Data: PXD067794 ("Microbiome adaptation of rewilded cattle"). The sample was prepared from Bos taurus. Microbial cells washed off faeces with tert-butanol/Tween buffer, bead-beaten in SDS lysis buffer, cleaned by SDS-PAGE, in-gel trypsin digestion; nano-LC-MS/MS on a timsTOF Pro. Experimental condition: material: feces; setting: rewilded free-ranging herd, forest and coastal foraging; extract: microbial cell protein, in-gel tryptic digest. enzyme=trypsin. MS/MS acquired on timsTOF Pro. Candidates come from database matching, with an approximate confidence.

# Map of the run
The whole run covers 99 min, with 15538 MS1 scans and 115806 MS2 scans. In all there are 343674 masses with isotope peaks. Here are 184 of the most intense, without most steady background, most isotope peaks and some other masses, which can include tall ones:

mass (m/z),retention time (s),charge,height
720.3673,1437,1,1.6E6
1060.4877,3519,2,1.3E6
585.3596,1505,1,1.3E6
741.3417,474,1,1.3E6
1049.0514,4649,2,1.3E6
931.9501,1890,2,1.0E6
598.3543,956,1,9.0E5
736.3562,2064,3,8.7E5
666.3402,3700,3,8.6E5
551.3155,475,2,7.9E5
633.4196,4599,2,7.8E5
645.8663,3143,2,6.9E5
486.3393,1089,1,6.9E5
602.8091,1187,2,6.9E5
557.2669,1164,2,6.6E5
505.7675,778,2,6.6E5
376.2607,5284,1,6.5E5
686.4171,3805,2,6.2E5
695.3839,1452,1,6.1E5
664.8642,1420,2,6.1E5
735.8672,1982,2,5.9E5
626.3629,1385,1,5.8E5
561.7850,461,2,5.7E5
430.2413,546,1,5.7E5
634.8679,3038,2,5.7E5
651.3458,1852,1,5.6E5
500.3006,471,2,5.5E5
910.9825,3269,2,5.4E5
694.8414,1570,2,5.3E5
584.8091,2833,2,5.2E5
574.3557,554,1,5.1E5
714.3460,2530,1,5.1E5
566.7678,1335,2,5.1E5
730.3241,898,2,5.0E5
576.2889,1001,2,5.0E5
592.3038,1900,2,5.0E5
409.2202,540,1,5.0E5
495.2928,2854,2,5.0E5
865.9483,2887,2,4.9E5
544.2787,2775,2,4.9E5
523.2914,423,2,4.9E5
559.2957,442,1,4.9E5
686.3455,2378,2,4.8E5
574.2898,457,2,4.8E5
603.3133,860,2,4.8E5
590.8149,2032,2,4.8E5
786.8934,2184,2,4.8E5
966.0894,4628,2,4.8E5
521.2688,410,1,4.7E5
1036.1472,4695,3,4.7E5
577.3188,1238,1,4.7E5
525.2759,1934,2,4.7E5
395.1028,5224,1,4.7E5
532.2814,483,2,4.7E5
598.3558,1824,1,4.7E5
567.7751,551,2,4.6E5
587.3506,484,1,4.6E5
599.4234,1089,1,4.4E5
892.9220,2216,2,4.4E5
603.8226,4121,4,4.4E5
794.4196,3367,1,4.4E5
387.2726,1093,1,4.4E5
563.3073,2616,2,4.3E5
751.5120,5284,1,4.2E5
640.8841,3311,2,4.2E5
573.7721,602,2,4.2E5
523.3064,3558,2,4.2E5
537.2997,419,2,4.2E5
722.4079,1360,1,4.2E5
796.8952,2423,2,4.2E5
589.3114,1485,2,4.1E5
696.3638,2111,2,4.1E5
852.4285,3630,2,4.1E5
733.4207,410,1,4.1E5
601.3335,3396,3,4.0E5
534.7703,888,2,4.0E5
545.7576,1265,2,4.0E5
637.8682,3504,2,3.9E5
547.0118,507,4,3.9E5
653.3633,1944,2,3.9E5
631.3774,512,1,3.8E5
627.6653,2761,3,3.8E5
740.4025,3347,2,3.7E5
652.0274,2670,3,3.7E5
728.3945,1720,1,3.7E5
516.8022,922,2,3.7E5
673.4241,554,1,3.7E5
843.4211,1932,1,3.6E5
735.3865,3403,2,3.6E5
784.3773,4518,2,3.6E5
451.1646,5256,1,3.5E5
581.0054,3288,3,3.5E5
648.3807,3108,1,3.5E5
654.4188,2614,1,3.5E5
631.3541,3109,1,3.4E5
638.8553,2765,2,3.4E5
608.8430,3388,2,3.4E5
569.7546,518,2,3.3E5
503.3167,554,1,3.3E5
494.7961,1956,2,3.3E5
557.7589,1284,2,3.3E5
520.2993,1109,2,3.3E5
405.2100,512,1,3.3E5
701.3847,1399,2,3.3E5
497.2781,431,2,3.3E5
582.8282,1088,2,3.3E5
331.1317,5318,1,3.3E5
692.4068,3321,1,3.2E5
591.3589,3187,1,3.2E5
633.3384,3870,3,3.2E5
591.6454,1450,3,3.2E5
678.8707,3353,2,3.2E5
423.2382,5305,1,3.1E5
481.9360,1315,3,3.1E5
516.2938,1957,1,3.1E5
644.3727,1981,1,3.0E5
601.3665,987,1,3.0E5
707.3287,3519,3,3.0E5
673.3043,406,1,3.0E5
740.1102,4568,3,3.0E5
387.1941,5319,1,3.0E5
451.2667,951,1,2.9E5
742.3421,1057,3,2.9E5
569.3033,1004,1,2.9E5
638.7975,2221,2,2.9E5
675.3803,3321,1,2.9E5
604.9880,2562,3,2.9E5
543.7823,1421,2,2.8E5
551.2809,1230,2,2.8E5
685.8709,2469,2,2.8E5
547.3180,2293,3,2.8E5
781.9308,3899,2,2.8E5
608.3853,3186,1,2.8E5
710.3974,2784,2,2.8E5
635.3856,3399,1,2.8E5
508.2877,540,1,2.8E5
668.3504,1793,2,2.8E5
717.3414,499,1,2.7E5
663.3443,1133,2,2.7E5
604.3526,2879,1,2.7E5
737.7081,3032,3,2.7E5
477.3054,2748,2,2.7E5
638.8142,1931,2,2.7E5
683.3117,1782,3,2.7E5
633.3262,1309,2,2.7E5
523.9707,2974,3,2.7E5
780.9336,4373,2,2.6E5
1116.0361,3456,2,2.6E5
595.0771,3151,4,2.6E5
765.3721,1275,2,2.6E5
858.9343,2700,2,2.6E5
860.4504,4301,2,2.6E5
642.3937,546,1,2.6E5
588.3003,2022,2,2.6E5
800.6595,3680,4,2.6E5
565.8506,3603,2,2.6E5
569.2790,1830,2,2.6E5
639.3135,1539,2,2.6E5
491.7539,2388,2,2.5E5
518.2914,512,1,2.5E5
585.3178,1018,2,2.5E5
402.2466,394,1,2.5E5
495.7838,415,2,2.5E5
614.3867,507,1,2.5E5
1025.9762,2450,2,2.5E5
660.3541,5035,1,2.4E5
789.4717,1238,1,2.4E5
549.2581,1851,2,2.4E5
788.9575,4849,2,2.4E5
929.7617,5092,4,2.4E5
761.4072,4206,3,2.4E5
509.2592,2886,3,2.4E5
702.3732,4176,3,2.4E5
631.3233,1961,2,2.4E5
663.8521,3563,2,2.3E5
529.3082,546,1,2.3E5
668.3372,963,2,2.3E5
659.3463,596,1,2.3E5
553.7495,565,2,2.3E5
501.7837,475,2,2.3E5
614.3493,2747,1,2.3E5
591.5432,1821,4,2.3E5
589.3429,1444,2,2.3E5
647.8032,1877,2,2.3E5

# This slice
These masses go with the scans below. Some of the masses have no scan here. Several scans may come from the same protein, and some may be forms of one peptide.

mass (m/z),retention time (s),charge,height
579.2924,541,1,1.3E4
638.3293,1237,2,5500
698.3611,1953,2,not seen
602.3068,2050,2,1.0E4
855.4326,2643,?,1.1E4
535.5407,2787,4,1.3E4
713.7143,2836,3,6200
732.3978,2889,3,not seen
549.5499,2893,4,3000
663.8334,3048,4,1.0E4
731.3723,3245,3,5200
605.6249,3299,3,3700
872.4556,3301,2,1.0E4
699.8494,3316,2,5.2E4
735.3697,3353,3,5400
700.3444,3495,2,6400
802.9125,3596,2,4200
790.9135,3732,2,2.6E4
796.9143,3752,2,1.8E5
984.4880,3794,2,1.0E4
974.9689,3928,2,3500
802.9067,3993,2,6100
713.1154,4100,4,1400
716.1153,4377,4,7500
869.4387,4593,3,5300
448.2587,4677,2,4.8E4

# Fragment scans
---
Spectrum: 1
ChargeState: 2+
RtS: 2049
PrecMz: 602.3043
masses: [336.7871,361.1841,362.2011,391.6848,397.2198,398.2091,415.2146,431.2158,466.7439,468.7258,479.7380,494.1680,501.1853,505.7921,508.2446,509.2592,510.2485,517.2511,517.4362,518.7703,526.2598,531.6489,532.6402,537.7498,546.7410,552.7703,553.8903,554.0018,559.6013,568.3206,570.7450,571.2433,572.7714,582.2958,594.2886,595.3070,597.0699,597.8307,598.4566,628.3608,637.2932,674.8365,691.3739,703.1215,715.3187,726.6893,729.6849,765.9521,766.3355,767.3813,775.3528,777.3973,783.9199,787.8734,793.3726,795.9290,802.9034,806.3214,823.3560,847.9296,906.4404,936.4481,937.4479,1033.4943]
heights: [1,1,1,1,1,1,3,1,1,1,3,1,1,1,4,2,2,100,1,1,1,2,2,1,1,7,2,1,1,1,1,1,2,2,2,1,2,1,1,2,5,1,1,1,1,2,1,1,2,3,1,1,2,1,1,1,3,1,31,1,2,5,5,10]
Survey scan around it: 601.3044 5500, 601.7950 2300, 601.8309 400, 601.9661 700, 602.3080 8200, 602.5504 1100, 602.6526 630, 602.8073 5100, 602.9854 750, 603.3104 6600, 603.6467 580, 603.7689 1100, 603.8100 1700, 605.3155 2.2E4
Matched peaks: 361.1841 y3 +REG; 508.2446 y4 +F; 637.2932 y5 +E; 766.3355 y6 +E; 823.3560 y7 +G; 936.4481 y8 +L; 468.7258 y8(2+); 1033.4943 y9 +P; 517.2511 y9(2+); 552.7703 y10(2+) +A; 806.3214 y7-17; 937.4479 y8 M+1
Proposed peptide: VAPLGEEFREG
Posterior probability: 99%

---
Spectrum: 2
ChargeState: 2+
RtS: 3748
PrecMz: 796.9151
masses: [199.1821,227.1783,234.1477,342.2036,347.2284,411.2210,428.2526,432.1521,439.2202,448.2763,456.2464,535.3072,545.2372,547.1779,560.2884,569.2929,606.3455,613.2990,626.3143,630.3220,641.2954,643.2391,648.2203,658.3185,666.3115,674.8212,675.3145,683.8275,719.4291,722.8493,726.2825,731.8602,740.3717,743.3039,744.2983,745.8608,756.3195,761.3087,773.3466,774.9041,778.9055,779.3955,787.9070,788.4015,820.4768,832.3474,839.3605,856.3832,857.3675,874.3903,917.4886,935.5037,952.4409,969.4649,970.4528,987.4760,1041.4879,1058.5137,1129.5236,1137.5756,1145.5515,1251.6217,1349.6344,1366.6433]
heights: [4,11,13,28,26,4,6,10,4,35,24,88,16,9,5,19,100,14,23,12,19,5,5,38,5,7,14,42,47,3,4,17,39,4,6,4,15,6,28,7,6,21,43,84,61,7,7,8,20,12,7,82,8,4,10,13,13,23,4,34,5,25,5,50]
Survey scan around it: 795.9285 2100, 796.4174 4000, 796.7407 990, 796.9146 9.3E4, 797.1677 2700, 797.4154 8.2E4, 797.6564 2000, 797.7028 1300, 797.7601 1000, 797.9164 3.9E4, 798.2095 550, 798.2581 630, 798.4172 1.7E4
Matched peaks: 234.1477 y2 +SK; 347.2284 y3 +L; 448.2763 y4 +T; 535.3072 y5 +S; 606.3455 y6 +A; 719.4291 y7 +L; 820.4768 y8 +T; 935.5037 y9 +D; 1137.5756 y10 +W(ox); 569.2929 y10(2+); 1251.6217 y11 +N; 626.3143 y11(2+); 1366.6433 y12 +D; 683.8275 y12(2+); 740.3717 y13(2+) +L; 227.1783 b2 +LL; 342.2036 b3 +D; 456.2464 b4 +N; 658.3185 b5 +W(ox); 773.3466 b6 +D; 874.3903 b7 +T; 987.4760 b8 +L; 1058.5137 b9 +A; 1145.5515 b10 +S; 917.4886 y9-18; 560.2884 y10-18(2+); 674.8212 y12-18(2+); 675.3145 y12-17(2+); 731.8602 y13-17(2+); 439.2202 b4-17; 641.2954 b5-17; 756.3195 b6-17; 856.3832 b7-18; 857.3675 b7-17; 969.4649 b8-18; 970.4528 b8-17; 1041.4879 b9-17; 199.1821 a2; 428.2526 a4; 630.3220 a5; 787.9070 parent-18(2+); 788.4015 parent-17(2+); 432.1521 int(DNW(ox)); 545.2372 int(LDNW(ox)); 547.1779 int(DNW(ox)D)
Proposed peptide: LLDNW(ox)DTLASTLSK
Posterior probability: 90%

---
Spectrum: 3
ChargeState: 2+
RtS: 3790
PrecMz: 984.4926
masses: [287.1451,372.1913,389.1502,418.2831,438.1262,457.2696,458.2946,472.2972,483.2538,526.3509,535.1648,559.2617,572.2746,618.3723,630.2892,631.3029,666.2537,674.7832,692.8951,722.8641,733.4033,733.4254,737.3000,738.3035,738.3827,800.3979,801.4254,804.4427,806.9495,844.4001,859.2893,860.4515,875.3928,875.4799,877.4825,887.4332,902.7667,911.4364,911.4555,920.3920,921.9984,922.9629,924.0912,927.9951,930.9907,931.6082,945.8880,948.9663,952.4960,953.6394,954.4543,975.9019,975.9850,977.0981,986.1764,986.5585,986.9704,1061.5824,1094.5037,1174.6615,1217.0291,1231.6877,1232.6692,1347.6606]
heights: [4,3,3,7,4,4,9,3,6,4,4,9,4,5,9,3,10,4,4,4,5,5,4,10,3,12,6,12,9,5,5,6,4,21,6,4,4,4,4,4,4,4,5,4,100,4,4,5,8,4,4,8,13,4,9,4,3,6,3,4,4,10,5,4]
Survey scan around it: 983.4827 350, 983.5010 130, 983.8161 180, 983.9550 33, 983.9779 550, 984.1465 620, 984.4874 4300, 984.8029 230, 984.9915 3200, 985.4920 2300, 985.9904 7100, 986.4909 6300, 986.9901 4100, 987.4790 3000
Matched peaks: nothing assigned
Proposed peptide: unidentified

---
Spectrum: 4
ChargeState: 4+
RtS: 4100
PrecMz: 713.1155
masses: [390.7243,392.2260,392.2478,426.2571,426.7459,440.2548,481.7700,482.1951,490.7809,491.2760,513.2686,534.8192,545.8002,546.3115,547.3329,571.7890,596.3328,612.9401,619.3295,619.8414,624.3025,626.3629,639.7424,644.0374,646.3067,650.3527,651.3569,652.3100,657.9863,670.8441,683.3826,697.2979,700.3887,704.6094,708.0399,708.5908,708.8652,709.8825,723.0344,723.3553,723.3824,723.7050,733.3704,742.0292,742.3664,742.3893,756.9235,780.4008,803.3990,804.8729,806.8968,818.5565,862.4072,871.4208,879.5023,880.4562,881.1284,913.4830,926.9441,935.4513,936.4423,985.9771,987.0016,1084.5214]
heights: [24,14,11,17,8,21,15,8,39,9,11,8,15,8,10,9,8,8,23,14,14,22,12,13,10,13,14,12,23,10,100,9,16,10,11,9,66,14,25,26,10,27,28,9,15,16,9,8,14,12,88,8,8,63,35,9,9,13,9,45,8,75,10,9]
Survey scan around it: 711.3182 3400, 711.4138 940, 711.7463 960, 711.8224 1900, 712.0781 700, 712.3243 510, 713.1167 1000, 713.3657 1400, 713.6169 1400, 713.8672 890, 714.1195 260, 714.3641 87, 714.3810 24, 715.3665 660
Matched peaks: 733.3704 y12(2+); 806.8968 y13(2+) +F; 871.4208 y14(2+) +E; 935.4513 y15(2+) +Q; 985.9771 y16(2+) +T; 723.0344 y18(3+) +PV; 742.0292 y19(3+) +G; 513.2686 b4; 626.3629 b5 +L; 683.3826 b6 +G; 390.7243 b7(2+) +P; 879.5023 b8 +V; 440.2548 b8(2+); 490.7809 b9(2+) +T; 619.3295 b11(2+) +QE; 862.4072 y14-18(2+); 926.9441 y15-17(2+); 481.7700 b9-18(2+); 545.8002 b10-18(2+); 708.8652 parent-17(4+); 742.3664 y19(3+) M+1
Proposed peptide: VREQLGPVTQEFW(kyn)DNLEKETASLR
Posterior probability: 30%

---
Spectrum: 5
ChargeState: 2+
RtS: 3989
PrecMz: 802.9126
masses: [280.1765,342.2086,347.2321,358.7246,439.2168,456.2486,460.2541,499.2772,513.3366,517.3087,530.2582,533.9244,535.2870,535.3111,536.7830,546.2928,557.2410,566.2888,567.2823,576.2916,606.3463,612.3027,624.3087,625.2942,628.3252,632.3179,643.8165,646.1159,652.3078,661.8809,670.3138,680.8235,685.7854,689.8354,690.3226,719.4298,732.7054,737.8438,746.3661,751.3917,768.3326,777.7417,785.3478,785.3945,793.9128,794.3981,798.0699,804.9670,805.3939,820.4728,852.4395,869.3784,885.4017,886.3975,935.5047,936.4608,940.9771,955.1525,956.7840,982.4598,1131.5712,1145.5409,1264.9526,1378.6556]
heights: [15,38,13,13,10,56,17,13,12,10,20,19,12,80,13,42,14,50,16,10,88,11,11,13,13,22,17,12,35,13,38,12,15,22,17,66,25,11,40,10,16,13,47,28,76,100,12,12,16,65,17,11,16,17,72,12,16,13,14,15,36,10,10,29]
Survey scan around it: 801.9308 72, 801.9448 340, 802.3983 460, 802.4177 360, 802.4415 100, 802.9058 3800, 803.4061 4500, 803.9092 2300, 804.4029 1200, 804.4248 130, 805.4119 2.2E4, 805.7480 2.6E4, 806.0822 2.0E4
Matched peaks: nothing assigned
Proposed peptide: unassigned

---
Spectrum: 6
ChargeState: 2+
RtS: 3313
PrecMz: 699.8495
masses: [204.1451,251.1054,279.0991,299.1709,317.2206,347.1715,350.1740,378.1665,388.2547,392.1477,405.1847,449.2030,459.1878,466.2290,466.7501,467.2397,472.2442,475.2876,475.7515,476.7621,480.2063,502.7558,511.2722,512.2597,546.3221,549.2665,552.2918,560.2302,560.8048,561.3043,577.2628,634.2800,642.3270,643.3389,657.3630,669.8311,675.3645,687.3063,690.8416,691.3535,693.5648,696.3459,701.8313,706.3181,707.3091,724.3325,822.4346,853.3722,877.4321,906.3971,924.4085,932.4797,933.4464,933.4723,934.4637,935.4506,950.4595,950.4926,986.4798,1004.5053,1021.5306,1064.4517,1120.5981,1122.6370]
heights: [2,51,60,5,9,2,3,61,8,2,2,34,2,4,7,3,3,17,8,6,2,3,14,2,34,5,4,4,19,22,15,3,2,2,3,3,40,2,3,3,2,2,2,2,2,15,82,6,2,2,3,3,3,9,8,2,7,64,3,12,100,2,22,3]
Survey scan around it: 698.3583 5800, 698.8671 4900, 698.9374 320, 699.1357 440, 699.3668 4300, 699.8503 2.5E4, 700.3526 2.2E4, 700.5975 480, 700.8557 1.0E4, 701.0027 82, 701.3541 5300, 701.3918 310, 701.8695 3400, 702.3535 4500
Matched peaks: 317.2206 y3 +LGK; 388.2547 y4 +A; 475.2876 y5 +S; 546.3221 y6 +A; 675.3645 y7 +E; 822.4346 y8 +F; 950.4926 y9 +Q; 475.7515 y9(2+); 1021.5306 y10 +A; 511.2722 y10(2+); 1120.5981 y11 +V; 560.8048 y11(2+); 642.3270 y12(2+) +Y; 279.0991 b2 +DY; 378.1665 b3 +V; 449.2030 b4 +A; 577.2628 b5 +Q; 724.3325 b6 +F; 853.3722 b7 +E; 924.4085 b8 +A; 657.3630 y7-18; 932.4797 y9-18; 933.4723 y9-17; 466.7501 y9-18(2+); 467.2397 y9-17(2+); 1004.5053 y10-17; 502.7558 y10-17(2+); 552.2918 y11-17(2+); 560.2302 b5-17; 706.3181 b6-18; 707.3091 b6-17; 906.3971 b8-18; 251.1054 a2; 350.1740 a3; 549.2665 a5; 690.8416 parent-18(2+); 299.1709 int(VAQ); 347.1715 int(AQF); 561.3043 y11(2+) M+1
Proposed peptide: DYVAQFEASALGK
Posterior probability: 99%

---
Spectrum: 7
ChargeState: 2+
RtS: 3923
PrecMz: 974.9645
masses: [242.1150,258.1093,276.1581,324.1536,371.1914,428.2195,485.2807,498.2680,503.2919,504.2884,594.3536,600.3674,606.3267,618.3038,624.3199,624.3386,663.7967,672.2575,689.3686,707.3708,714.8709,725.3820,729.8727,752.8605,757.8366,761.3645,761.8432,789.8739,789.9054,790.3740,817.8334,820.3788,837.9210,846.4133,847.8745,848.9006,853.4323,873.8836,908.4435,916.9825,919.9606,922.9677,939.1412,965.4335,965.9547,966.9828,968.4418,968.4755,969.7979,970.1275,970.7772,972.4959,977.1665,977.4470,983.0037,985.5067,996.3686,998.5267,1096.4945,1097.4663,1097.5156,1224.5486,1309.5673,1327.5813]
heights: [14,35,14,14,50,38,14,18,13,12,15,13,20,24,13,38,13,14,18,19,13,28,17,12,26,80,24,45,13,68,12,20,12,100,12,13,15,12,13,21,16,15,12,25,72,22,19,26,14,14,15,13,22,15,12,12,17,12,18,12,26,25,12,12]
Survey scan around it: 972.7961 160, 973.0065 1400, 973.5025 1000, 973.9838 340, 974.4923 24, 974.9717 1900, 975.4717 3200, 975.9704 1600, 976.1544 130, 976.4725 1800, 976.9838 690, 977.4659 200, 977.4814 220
Matched peaks: 276.1581 y2 +EK; 503.2919 y4 +NL; 618.3038 y5 +D; 820.3788 y6 +W(ox); 1096.4945 y8 +EF; 1224.5486 y9 +Q; 761.3645 y12(2+) +PVT; 789.8739 y13(2+) +G; 846.4133 y14(2+) +L; 258.1093 b2 +EQ; 371.1914 b3 +L; 428.2195 b4 +G; 624.3386 b6 +PV; 725.3820 b7 +T; 853.4323 b8 +Q; 485.2807 y4-18; 752.8605 y12-17(2+); 606.3267 b6-18; 707.3708 b7-18; 965.9547 parent-18(2+); 790.3740 y13(2+) M+1
Proposed peptide: EQLGPVTQEFW(ox)DNLEK
Posterior probability: 75%

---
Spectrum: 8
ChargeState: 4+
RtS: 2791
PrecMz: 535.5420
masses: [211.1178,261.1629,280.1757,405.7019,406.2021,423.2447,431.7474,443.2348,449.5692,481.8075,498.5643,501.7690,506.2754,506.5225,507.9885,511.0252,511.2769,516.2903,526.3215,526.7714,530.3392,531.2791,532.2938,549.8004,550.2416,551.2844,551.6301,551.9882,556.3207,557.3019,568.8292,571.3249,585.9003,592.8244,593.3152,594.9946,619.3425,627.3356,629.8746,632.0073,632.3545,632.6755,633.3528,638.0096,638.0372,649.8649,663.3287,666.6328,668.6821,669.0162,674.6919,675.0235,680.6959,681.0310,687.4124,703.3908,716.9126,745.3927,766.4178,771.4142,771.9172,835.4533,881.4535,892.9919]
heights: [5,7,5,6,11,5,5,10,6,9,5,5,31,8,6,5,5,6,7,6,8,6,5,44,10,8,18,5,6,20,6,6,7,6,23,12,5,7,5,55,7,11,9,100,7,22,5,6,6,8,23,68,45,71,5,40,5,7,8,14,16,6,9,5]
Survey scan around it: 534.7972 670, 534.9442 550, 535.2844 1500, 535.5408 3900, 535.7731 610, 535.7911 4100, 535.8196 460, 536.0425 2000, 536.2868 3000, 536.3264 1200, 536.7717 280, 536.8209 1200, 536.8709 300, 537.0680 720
Matched peaks: 549.8004 y9(2+); 593.3152 y10(2+) +S; 649.8649 y11(2+) +L; 771.4142 y13(2+) +DK; 835.4533 y14(2+) +Q; 557.3019 y14(3+); 594.9946 y15(3+) +L; 638.0096 y16(3+) +E; 680.6959 y17(3+) +Q; 531.2791 parent-17(4+); 681.0310 y17(3+) M+1; 771.9172 y13(2+) M+1
Proposed peptide: VQELQDKLSPLAQ(deam)ELRDR
Posterior probability: 75%

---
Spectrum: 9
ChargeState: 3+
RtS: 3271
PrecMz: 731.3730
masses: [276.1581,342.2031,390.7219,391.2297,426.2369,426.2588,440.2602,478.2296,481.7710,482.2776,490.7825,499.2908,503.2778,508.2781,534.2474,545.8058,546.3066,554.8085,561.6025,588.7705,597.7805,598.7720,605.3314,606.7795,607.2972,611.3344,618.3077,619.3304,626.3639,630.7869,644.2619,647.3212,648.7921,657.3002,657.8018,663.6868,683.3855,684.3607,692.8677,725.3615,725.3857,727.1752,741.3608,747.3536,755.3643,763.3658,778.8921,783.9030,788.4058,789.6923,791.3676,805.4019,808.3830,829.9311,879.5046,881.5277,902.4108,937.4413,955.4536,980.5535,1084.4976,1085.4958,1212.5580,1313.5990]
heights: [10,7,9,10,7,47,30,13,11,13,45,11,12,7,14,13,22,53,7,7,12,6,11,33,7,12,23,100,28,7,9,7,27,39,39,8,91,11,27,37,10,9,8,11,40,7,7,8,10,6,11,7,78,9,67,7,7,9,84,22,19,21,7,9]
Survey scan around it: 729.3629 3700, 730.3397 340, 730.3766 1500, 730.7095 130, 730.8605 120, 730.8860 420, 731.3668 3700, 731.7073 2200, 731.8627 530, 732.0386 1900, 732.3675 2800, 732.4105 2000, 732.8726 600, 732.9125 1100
Matched peaks: 276.1581 y2 +EK; 503.2778 y4 +NL; 618.3077 y5 +D; 808.3830 y6 +W(kyn); 955.4536 y7 +F; 478.2296 y7(2+); 1084.4976 y8 +E; 1212.5580 y9 +Q; 606.7795 y9(2+); 1313.5990 y10 +T; 657.3002 y10(2+); 755.3643 y12(2+) +PV; 626.3639 b5; 683.3855 b6 +G; 390.7219 b7(2+) +P; 879.5046 b8 +V; 440.2602 b8(2+); 980.5535 b9 +T; 490.7825 b9(2+); 554.8085 b10(2+) +Q; 619.3304 b11(2+) +E; 692.8677 b12(2+) +F; 791.3676 y6-17; 937.4413 y7-18; 597.7805 y9-18(2+); 648.7921 y10-17(2+); 481.7710 b9-18(2+); 545.8058 b10-18(2+); 684.3607 b12-17(2+); 778.8921 b13-18(2+); 725.3615 parent-18(3+); 426.2369 int(PVTQ); 657.8018 y10(2+) M+1; 1085.4958 y8 M+1
Proposed peptide: VREQLGPVTQEFW(kyn)DNLEK
Posterior probability: 90%

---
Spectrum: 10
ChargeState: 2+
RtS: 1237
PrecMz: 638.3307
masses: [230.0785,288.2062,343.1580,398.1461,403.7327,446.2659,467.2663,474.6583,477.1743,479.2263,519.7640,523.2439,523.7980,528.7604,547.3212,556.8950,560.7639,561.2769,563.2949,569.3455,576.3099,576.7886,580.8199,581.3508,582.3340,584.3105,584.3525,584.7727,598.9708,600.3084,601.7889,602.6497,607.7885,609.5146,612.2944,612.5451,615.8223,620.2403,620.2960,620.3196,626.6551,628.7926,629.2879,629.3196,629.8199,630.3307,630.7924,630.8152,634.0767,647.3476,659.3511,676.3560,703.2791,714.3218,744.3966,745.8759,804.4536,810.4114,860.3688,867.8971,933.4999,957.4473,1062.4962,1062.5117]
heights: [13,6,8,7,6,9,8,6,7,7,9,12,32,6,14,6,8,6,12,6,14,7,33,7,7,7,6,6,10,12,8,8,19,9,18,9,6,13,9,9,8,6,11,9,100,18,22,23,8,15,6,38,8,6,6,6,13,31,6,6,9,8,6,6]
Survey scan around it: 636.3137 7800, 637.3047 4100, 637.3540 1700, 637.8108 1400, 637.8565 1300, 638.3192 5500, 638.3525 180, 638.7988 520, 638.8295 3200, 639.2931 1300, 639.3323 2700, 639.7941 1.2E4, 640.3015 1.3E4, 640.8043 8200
Matched peaks: 288.2062 y2 +LR; 446.2659 y4 +AS; 547.3212 y5 +T; 676.3560 y6 +E; 804.4536 y7 +K; 933.4999 y8 +E; 523.7980 y9(2+) +L; 580.8199 y10(2+) +N; 230.0785 b2 +DN; 343.1580 b3 +L; 600.3084 b5 +EK; 629.3196 parent-18(2+); 629.8199 parent-17(2+)
Proposed peptide: DNLEKETASLR
Posterior probability: 99%

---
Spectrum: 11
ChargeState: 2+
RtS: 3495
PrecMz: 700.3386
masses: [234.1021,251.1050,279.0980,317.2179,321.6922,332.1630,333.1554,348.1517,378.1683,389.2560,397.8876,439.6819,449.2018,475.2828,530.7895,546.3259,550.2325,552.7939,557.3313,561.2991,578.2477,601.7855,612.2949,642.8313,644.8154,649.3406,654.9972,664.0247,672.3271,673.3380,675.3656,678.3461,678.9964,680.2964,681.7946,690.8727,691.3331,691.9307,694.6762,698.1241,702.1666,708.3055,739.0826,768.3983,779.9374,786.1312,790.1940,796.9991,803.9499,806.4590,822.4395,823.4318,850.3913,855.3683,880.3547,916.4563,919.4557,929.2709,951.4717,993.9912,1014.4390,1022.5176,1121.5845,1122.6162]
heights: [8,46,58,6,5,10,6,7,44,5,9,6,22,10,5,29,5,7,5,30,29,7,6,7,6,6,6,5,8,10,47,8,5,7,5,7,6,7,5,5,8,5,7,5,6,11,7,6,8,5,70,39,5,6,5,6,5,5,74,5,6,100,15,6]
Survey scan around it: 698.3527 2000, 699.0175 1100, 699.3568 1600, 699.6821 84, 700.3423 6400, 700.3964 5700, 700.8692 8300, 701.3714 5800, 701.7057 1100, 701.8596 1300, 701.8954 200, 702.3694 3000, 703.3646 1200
Compared with scan 6, the neutral mass is about 0.98 Da heavier. Recurring here: scan 6's b2, b3, b4, y3, y5, y6, y7 and y8. Shifted by that mass, divided by the ion's charge: scan 6's b5 to 578.2477, y9 to 951.4717, y10 to 1022.5176, y11 to 1121.5845, y11(2+) to 561.2991.
Matched peaks: 317.2179 y3 +LGK; 475.2828 y5 +SA; 546.3259 y6 +A; 675.3656 y7 +E; 822.4395 y8 +F; 951.4717 y9 +Q(deam); 1022.5176 y10 +A; 1121.5845 y11 +V; 561.2991 y11(2+); 642.8313 y12(2+) +Y; 279.0980 b2 +DY; 378.1683 b3 +V; 449.2018 b4 +A; 578.2477 b5 +Q(deam); 251.1050 a2; 691.3331 parent-18(2+)
Proposed peptide: DYVAQ(deam)FEASALGK
Posterior probability: 99%

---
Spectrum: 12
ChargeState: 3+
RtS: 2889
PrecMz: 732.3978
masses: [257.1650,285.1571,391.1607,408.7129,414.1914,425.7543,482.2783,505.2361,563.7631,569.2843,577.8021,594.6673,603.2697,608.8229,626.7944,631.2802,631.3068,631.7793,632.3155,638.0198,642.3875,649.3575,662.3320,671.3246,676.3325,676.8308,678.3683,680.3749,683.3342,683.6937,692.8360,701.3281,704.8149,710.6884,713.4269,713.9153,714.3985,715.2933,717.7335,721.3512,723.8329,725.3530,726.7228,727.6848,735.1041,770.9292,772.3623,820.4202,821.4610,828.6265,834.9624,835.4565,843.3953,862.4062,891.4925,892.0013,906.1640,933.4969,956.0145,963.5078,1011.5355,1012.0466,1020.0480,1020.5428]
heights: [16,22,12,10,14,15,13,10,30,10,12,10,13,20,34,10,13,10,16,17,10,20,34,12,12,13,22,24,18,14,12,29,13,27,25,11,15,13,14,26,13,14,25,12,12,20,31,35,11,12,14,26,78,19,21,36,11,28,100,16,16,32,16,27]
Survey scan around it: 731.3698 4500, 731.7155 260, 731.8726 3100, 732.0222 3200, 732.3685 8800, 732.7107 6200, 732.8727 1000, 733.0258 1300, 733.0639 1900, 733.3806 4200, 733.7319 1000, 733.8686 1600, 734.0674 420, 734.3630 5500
Matched peaks: 408.7129 y6(2+); 649.3575 y11(2+); 770.9292 y13(2+) +DK; 834.9624 y14(2+) +Q; 891.4925 y15(2+) +L; 594.6673 y15(3+); 956.0145 y16(2+) +E; 1020.0480 y17(2+) +Q; 285.1571 b2 +(cam)-VQ; 414.1914 b3 +E; 1011.5355 b8; 257.1650 a2; 726.7228 parent-17(3+); 835.4565 y14(2+) M+1; 892.0013 y15(2+) M+1; 1020.5428 y17(2+) M+1
Proposed peptide: (cam)-VQELQDKLSPLAQELRDR
Posterior probability: 35%

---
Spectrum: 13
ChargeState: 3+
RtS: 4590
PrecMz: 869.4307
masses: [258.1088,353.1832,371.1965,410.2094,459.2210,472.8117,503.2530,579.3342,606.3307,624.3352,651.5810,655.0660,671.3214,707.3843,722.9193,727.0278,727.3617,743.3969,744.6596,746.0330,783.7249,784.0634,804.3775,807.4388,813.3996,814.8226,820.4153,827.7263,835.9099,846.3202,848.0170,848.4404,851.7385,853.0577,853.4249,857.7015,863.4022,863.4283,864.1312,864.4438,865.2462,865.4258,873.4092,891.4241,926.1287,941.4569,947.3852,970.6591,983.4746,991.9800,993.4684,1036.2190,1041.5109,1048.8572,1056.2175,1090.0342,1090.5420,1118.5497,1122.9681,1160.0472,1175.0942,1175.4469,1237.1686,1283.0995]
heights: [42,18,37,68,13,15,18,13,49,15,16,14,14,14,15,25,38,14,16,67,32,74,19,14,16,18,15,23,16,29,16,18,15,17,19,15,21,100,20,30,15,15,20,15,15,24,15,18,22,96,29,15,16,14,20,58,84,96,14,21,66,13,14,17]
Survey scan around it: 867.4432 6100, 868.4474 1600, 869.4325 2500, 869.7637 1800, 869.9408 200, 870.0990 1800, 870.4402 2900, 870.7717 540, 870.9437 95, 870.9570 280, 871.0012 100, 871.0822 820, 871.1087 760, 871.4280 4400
Matched peaks: 941.4569 y15(2+); 991.9800 y16(2+) +T; 1041.5109 y17(2+) +V; 1090.0342 y18(2+) +P; 1118.5497 y19(2+) +G; 746.0330 y19(3+); 1175.0942 y20(2+) +L; 783.7249 y20(3+); 258.1088 b2 +EQ; 371.1965 b3 +L; 624.3352 b6 +GPV; 1160.0472 b20(2+); 983.4746 y16-17(2+); 353.1832 b3-18; 410.2094 b4-18; 606.3307 b6-18; 863.4283 parent-18(3+); 784.0634 y20(3+) M+1; 1090.5420 y18(2+) M+1
Proposed peptide: EQLGPVTQEFW(ox)DNLEKETASLR
Posterior probability: 30%

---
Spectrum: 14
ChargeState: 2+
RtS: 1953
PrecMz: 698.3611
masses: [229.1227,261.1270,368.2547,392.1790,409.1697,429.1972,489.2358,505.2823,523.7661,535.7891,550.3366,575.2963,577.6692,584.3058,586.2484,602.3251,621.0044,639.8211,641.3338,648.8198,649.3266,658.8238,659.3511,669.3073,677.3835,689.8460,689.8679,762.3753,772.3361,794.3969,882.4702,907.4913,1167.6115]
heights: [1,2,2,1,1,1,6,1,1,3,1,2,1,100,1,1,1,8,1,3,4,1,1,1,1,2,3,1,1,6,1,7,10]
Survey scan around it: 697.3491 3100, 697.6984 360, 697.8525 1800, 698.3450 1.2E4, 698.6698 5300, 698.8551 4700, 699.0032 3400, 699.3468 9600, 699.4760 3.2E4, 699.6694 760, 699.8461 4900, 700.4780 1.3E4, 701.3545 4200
Matched peaks: 550.3366 y4; 794.3969 y6 +DE; 907.4913 y7 +L; 535.7891 y8(2+) +Y; 1167.6115 y9 +P; 584.3058 y9(2+); 648.8198 y10(2+) +Q(deam); 229.1227 b2 +VQ(deam); 489.2358 b4 +PY; 602.3251 b5 +L; 575.2963 y9-18(2+); 639.8211 y10-18(2+); 689.8460 parent-17(2+); 649.3266 y10(2+) M+1
Proposed peptide: VQ(deam)PYLDEFQKK
Posterior probability: 99%

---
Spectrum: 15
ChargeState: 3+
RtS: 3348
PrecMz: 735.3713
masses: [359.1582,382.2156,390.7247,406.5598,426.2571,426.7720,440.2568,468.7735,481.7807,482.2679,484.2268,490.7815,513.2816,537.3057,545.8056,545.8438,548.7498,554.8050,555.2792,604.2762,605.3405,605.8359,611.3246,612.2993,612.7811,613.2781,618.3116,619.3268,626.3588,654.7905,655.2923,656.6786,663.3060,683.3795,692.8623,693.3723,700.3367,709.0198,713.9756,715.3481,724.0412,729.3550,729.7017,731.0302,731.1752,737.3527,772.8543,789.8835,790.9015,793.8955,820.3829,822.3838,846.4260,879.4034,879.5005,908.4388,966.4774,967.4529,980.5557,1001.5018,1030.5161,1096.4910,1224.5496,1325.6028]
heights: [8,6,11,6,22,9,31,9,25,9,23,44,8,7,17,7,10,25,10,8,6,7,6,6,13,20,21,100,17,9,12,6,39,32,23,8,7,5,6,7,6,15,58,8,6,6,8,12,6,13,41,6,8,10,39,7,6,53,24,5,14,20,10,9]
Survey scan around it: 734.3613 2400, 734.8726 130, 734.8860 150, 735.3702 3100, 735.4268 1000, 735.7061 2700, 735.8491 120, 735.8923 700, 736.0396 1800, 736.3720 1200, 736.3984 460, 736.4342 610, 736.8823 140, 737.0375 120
Relative to scan 9, the neutral mass is about 11.99 Da heavier. Shared peaks include scan 9's b8, b8(2+), b9, b9(2+), b10(2+), b11(2+), b12(2+) and y5. Moved by the same mass, divided by the ion's charge: scan 9's y6 to 820.3829, y7 to 967.4529, y7(2+) to 484.2268, y8 to 1096.4910, y9 to 1224.5496.
Matched peaks: 618.3116 y5; 820.3829 y6 +W(ox); 967.4529 y7 +F; 484.2268 y7(2+); 1096.4910 y8 +E; 548.7498 y8(2+); 1224.5496 y9 +Q; 612.7811 y9(2+); 1325.6028 y10 +T; 663.3060 y10(2+); 789.8835 y13(2+) +GPV; 846.4260 y14(2+) +L; 513.2816 b4; 626.3588 b5 +L; 683.3795 b6 +G; 390.7247 b7(2+) +P; 879.5005 b8 +V; 440.2568 b8(2+); 980.5557 b9 +T; 490.7815 b9(2+); 554.8050 b10(2+) +Q; 619.3268 b11(2+) +E; 692.8623 b12(2+) +F; 793.8955 b13(2+) +W(ox); 908.4388 b15(2+) +DN; 604.2762 y9-17(2+); 654.7905 y10-17(2+); 382.2156 b7-17(2+); 481.7807 b9-18(2+); 482.2679 b9-17(2+); 545.8056 b10-18(2+); 729.3550 parent-18(3+); 729.7017 parent-17(3+); 359.1582 int(TQE); 555.2792 int(PVTQE); 655.2923 y10-17(2+) M+1
Proposed peptide: VREQLGPVTQEFW(ox)DNLEK
Posterior probability: 90%

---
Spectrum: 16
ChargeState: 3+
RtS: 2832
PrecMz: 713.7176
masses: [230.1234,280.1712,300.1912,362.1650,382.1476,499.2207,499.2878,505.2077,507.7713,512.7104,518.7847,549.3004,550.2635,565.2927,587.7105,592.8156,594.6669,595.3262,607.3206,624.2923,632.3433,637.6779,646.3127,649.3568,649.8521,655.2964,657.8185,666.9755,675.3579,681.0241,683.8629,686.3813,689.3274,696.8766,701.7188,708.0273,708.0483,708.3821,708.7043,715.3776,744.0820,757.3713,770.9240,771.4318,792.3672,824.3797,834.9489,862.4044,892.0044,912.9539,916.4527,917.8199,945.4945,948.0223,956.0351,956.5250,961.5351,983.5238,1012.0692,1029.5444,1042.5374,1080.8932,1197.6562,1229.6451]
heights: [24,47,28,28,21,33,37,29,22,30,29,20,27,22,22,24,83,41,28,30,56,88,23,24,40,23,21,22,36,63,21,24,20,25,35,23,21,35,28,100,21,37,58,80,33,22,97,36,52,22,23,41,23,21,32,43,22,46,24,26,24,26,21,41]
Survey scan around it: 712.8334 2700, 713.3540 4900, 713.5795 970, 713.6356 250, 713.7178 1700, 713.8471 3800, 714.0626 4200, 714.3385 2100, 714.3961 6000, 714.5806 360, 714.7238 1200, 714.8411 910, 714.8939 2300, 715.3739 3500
Matched peaks: 280.1712 y4(2+); 549.3004 y9(2+); 592.8156 y10(2+) +S; 649.3568 y11(2+) +L; 770.9240 y13(2+) +DK; 834.9489 y14(2+) +Q; 594.6669 y15(3+) +L; 956.0351 y16(2+) +E; 637.6779 y16(3+); 1042.5374 b9; 983.5238 y8-17; 708.0483 parent-17(3+); 708.3821 parent-17(3+) M+1; 771.4318 y13(2+) M+1
Proposed peptide: VQ(deam)ELQDKLSPLAQELRDR
Posterior probability: 85%

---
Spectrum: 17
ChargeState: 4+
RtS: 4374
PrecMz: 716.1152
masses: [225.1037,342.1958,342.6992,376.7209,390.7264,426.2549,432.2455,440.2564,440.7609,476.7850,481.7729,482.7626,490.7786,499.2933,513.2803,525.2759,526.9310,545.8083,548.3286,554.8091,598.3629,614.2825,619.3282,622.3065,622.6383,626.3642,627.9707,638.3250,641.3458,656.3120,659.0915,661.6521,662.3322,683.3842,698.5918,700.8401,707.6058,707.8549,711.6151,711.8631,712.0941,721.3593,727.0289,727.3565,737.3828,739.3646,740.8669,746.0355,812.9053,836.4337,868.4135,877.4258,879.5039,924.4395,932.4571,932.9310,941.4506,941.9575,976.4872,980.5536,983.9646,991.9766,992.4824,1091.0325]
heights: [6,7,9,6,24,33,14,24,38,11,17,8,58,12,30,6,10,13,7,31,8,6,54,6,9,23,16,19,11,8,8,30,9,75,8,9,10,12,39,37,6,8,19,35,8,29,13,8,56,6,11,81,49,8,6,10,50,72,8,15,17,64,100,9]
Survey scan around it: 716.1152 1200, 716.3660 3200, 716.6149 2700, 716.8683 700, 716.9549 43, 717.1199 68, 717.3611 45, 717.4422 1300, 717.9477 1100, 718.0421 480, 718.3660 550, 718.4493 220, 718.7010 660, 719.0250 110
Matched peaks: 638.3250 y11(2+); 739.3646 y12(2+) +W(ox); 812.9053 y13(2+) +F; 877.4258 y14(2+) +E; 941.4506 y15(2+) +Q; 627.9707 y15(3+); 991.9766 y16(2+) +T; 661.6521 y16(3+); 727.0289 y18(3+) +PV; 746.0355 y19(3+) +G; 513.2803 b4; 626.3642 b5 +L; 683.3842 b6 +G; 342.1958 b6(2+); 390.7264 b7(2+) +P; 879.5039 b8 +V; 440.2564 b8(2+); 980.5536 b9 +T; 490.7786 b9(2+); 554.8091 b10(2+) +Q; 619.3282 b11(2+) +E; 868.4135 y14-18(2+); 932.4571 y15-18(2+); 932.9310 y15-17(2+); 481.7729 b9-18(2+); 545.8083 b10-18(2+); 711.6151 parent-18(4+); 711.8631 parent-17(4+); 727.3565 y18(3+) M+1; 941.9575 y15(2+) M+1; 992.4824 y16(2+) M+1
Proposed peptide: VREQLGPVTQEFW(ox)DNLEKETASLR
Posterior probability: 40%

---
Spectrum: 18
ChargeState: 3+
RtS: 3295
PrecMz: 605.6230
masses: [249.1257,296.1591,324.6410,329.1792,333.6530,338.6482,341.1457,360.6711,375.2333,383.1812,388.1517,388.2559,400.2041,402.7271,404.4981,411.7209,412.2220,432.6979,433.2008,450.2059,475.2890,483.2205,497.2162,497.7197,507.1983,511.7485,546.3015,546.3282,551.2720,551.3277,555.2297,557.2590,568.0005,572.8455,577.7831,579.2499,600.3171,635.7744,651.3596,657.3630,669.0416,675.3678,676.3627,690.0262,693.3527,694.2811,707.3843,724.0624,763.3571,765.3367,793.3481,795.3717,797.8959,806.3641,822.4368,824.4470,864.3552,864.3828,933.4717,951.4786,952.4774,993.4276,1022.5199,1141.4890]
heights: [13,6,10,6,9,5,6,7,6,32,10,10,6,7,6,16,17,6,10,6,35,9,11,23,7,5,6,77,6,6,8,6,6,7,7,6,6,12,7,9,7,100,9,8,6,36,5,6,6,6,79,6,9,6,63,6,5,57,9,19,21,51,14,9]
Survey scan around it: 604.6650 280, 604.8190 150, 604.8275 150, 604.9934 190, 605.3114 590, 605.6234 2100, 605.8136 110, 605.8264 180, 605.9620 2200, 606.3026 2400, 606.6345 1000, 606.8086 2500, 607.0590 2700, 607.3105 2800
Relative to scan 11, this peptide measures about 415.18 Da heavier. The peaks in common include that scan's y5, y6, y7, y8, y9 and y10. Moved by the same mass: that scan's b2 to 694.2811 (b6 here), b3 to 793.3481 (b7 here), b4 to 864.3828 (b8 here), b5 to 993.4276 (b9 here).
Matched peaks: 388.2559 y4; 475.2890 y5 +S; 546.3282 y6 +A; 675.3678 y7 +E; 822.4368 y8 +F; 411.7209 y8(2+); 951.4786 y9 +Q(deam); 1022.5199 y10 +A; 694.2811 b6; 793.3481 b7 +V; 864.3828 b8 +A; 432.6979 b8(2+); 993.4276 b9 +Q(deam); 497.2162 b9(2+); 806.3641 b15(2+); 657.3630 y7-18; 329.1792 y7-18(2+); 933.4717 y9-18; 797.8959 y15-18(2+); 952.4774 y9 M+1
Proposed peptide: DSGRDYVAQ(deam)FEASALGK
Posterior probability: 99%

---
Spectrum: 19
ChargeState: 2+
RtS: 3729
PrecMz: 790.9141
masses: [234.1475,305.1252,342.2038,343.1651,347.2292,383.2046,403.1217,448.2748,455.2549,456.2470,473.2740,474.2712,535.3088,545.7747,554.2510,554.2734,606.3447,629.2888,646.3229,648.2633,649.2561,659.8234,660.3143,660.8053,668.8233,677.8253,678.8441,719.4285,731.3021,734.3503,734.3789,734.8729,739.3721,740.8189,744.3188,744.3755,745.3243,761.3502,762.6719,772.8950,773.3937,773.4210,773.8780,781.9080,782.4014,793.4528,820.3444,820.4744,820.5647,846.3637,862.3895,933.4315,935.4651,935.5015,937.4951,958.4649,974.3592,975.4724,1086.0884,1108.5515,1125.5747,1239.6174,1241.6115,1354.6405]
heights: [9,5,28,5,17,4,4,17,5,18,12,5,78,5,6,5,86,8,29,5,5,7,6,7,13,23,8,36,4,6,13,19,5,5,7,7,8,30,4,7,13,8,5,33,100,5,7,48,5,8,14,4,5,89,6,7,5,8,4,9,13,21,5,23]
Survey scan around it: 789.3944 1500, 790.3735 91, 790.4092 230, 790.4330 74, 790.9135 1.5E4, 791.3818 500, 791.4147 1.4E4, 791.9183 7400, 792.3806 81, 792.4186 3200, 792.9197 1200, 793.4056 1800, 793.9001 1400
Against scan 2, the neutral mass is about 12.00 Da lighter. Recurring here: scan 2's y2, y3, y4, y5, y6, y7, y8 and y9. Shifted by that mass: scan 2's b5 to 646.3229, b6 to 761.3502, b7 to 862.3895, b8 to 975.4724, y10 to 1125.5747.
Matched peaks: 234.1475 y2 +SK; 347.2292 y3 +L; 448.2748 y4 +T; 535.3088 y5 +S; 606.3447 y6 +A; 719.4285 y7 +L; 820.4744 y8 +T; 935.5015 y9 +D; 1125.5747 y10 +W(kyn); 1239.6174 y11 +N; 1354.6405 y12 +D; 677.8253 y12(2+); 734.3789 y13(2+) +L; 342.2038 b3 +LLD; 456.2470 b4 +N; 646.3229 b5 +W(kyn); 761.3502 b6 +D; 862.3895 b7 +T; 975.4724 b8 +L; 1108.5515 y10-17; 668.8233 y12-18(2+); 629.2888 b5-17; 744.3188 b6-17; 958.4649 b8-17; 781.9080 parent-18(2+); 782.4014 parent-17(2+); 305.1252 int(NW(kyn))
Proposed peptide: LLDNW(kyn)DTLASTLSK
Posterior probability: 90%

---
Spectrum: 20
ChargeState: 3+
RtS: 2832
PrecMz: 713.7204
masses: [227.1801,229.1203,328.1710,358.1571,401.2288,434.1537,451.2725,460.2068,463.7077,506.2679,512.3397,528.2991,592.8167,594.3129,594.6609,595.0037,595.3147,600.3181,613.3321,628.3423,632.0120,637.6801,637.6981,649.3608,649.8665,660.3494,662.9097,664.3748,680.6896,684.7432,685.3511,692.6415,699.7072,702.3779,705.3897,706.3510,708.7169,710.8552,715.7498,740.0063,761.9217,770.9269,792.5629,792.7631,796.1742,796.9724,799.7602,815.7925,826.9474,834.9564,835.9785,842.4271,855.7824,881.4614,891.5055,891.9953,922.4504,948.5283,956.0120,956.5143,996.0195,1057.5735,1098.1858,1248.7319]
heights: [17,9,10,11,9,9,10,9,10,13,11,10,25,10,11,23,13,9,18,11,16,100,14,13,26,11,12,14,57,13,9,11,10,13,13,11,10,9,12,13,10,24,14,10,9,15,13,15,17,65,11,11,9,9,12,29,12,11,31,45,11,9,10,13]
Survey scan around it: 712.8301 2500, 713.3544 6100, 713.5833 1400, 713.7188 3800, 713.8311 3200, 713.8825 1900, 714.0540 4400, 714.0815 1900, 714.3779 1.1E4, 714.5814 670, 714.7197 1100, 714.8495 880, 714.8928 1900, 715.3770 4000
The same precursor as scan 16 and at about the same time. Shared peaks include scan 16's y10(2+), y11(2+), y13(2+), y14(2+) and y16(3+).
Matched peaks: 592.8167 y10(2+); 649.3608 y11(2+) +L; 770.9269 y13(2+) +DK; 834.9564 y14(2+) +Q; 891.5055 y15(2+) +L; 956.0120 y16(2+) +E; 637.6801 y16(3+); 229.1203 b2 +VQ(deam); 358.1571 b3 +E; 842.4271 b7; 761.9217 y13-18(2+); 956.5143 y16(2+) M+1
Proposed peptide: VQ(deam)ELQDKLSPLAQELRDR
Posterior probability: 85%

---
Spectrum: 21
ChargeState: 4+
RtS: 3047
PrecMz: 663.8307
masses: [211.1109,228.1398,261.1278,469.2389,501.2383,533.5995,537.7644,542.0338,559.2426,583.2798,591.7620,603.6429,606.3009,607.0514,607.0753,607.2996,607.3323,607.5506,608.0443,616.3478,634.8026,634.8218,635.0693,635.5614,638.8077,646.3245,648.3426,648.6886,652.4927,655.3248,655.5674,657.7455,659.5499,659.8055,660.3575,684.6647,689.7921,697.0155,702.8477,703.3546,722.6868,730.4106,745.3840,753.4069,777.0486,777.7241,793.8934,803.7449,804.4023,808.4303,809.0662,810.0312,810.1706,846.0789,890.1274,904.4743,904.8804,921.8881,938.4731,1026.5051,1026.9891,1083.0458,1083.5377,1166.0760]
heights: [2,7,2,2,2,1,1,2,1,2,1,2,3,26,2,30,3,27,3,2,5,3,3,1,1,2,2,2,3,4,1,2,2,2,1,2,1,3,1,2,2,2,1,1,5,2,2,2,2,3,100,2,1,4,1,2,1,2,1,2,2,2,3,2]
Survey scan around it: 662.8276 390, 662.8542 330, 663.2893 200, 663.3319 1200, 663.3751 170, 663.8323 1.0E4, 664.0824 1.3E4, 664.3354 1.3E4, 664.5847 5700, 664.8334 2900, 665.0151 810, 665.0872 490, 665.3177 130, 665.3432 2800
Matched peaks: 808.4303 y6; 469.2389 y7(2+) +E; 537.7644 y8(2+) +H; 638.8077 y9(2+) +W(ox); 702.8477 y10(2+) +K; 904.4743 y13(2+) +FQK; 646.3245 y14(3+) +E; 1026.5051 y15(2+) +D; 684.6647 y15(3+); 1083.0458 y16(2+) +L; 809.0662 y18(3+) +PY; 228.1398 b2 +VQ; 211.1109 b2-17; 703.3546 y10(2+) M+1
Proposed peptide: VQPYLDEFQKKW(ox)HEEVEIYR
Posterior probability: 90%

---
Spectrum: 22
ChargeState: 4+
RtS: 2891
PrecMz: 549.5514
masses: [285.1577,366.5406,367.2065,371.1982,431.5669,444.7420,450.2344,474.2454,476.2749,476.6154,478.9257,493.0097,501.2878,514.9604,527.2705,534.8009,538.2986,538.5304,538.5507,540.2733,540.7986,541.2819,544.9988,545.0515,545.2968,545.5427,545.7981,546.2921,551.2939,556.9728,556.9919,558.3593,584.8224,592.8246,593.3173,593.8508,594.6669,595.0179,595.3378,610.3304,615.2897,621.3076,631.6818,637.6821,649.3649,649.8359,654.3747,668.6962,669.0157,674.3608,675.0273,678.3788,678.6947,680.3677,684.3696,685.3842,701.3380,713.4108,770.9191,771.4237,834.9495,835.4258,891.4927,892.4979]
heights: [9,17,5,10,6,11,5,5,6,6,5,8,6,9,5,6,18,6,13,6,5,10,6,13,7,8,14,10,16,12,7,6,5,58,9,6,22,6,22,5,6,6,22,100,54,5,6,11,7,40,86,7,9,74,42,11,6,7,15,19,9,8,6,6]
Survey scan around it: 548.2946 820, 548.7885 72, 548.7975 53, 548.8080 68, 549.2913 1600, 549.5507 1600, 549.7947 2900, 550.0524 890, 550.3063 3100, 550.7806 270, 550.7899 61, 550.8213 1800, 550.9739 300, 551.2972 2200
Relative to scan 20, this peptide measures about 56.04 Da heavier. Recurring here: scan 20's y10(2+), y11(2+), y13(2+), y14(2+), y15(2+) and y16(3+). Shifted by that mass: that scan's b2 to 285.1577.
Matched peaks: 366.5406 y9(3+); 592.8246 y10(2+) +S; 649.3649 y11(2+) +L; 713.4108 y12(2+) +K; 770.9191 y13(2+) +D; 834.9495 y14(2+) +Q; 556.9728 y14(3+); 891.4927 y15(2+) +L; 594.6669 y15(3+); 637.6821 y16(3+) +E; 680.3677 y17(3+) +Q; 285.1577 b2 +(cam)-VQ; 674.3608 b17(3+); 541.2819 b9-17(2+); 545.0515 parent-18(4+); 545.2968 parent-17(4+); 545.5427 parent-17(4+) M+1; 545.7981 parent-17(4+) M+2; 771.4237 y13(2+) M+1
Proposed peptide: (cam)-VQELQDKLSPLAQELRDR
Posterior probability: 80%

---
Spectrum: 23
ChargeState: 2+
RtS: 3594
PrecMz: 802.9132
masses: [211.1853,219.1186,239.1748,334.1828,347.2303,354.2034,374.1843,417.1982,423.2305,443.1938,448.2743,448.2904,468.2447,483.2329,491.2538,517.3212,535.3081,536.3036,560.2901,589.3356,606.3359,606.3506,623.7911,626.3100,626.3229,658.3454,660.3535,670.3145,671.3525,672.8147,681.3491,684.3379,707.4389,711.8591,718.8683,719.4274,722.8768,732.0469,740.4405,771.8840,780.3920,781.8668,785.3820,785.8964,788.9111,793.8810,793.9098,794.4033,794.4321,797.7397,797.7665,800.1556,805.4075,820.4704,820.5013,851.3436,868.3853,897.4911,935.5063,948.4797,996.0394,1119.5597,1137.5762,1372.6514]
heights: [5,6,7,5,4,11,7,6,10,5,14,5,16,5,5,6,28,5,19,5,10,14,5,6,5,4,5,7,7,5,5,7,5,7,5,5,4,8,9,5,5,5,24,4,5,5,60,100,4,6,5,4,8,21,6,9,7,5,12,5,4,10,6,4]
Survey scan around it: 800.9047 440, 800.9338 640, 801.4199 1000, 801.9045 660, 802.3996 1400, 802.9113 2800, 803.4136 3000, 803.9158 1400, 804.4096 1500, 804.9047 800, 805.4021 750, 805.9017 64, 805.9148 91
Compared with scan 2, the neutral mass is about 12.00 Da heavier. Shared peaks include that scan's y3, y4, y5, y6, y7, y8 and y9. Shifted by that mass: scan 2's b5 to 670.3145.
Matched peaks: 347.2303 y3 +LSK; 448.2743 y4 +T; 535.3081 y5 +S; 606.3506 y6 +A; 719.4274 y7 +L; 820.4704 y8 +T; 935.5063 y9 +D; 670.3145 b5; 868.3853 b7-18; 793.9098 parent-18(2+); 794.4033 parent-17(2+)
Proposed peptide: (fo)-LLDNWDTLASTLSK
Posterior probability: 85%

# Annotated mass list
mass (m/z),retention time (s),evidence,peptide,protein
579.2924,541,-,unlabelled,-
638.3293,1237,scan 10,DNLEKETASLR,APOA1
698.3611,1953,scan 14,VQ(deam)PYLDEFQKK,APOA1
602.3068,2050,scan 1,VAPLGEEFREG,APOA1
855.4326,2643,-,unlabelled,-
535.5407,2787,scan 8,VQELQDKLSPLAQ(deam)ELRDR (uncertain),"APOA1, if the peptide is right"
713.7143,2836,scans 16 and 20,VQ(deam)ELQDKLSPLAQELRDR,APOA1
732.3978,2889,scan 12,(cam)-VQELQDKLSPLAQELRDR (only a guess),"APOA1, if the peptide is right"
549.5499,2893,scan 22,(cam)-VQELQDKLSPLAQELRDR (uncertain),"APOA1, if the peptide is right"
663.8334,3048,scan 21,VQPYLDEFQKKW(ox)HEEVEIYR,APOA1
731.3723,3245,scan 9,VREQLGPVTQEFW(kyn)DNLEK,APOA1
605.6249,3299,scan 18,DSGRDYVAQ(deam)FEASALGK,APOA1
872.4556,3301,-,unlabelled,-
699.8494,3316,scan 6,DYVAQFEASALGK,APOA1
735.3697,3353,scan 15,VREQLGPVTQEFW(ox)DNLEK,APOA1
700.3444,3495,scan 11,DYVAQ(deam)FEASALGK,APOA1
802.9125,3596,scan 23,(fo)-LLDNWDTLASTLSK,APOA1
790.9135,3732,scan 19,LLDNW(kyn)DTLASTLSK,APOA1
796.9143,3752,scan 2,LLDNW(ox)DTLASTLSK,APOA1
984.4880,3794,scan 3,unlabelled,-
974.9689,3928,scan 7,EQLGPVTQEFW(ox)DNLEK (uncertain),"APOA1, if the peptide is right"
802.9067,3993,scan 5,unlabelled,-
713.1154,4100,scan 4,VREQLGPVTQEFW(kyn)DNLEKETASLR (only a guess),"APOA1, if the peptide is right"
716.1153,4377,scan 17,VREQLGPVTQEFW(ox)DNLEKETASLR (only a guess),"APOA1, if the peptide is right"
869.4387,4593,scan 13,EQLGPVTQEFW(ox)DNLEKETASLR (only a guess),"APOA1, if the peptide is right"
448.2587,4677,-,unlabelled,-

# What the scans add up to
- Scans 1, 2, 6, 9, 10, 11, 14, 15, 16, 18, 19, 20, 21 and 23: 9 peptides of Apolipoprotein A-I (APOA1, P15497). These scans cover residues 47-63, 69-106, 120-139, 142-152 and 157-174 of its 265 residues. Scans 4, 7, 8, 12, 13, 17 and 22 may belong here too.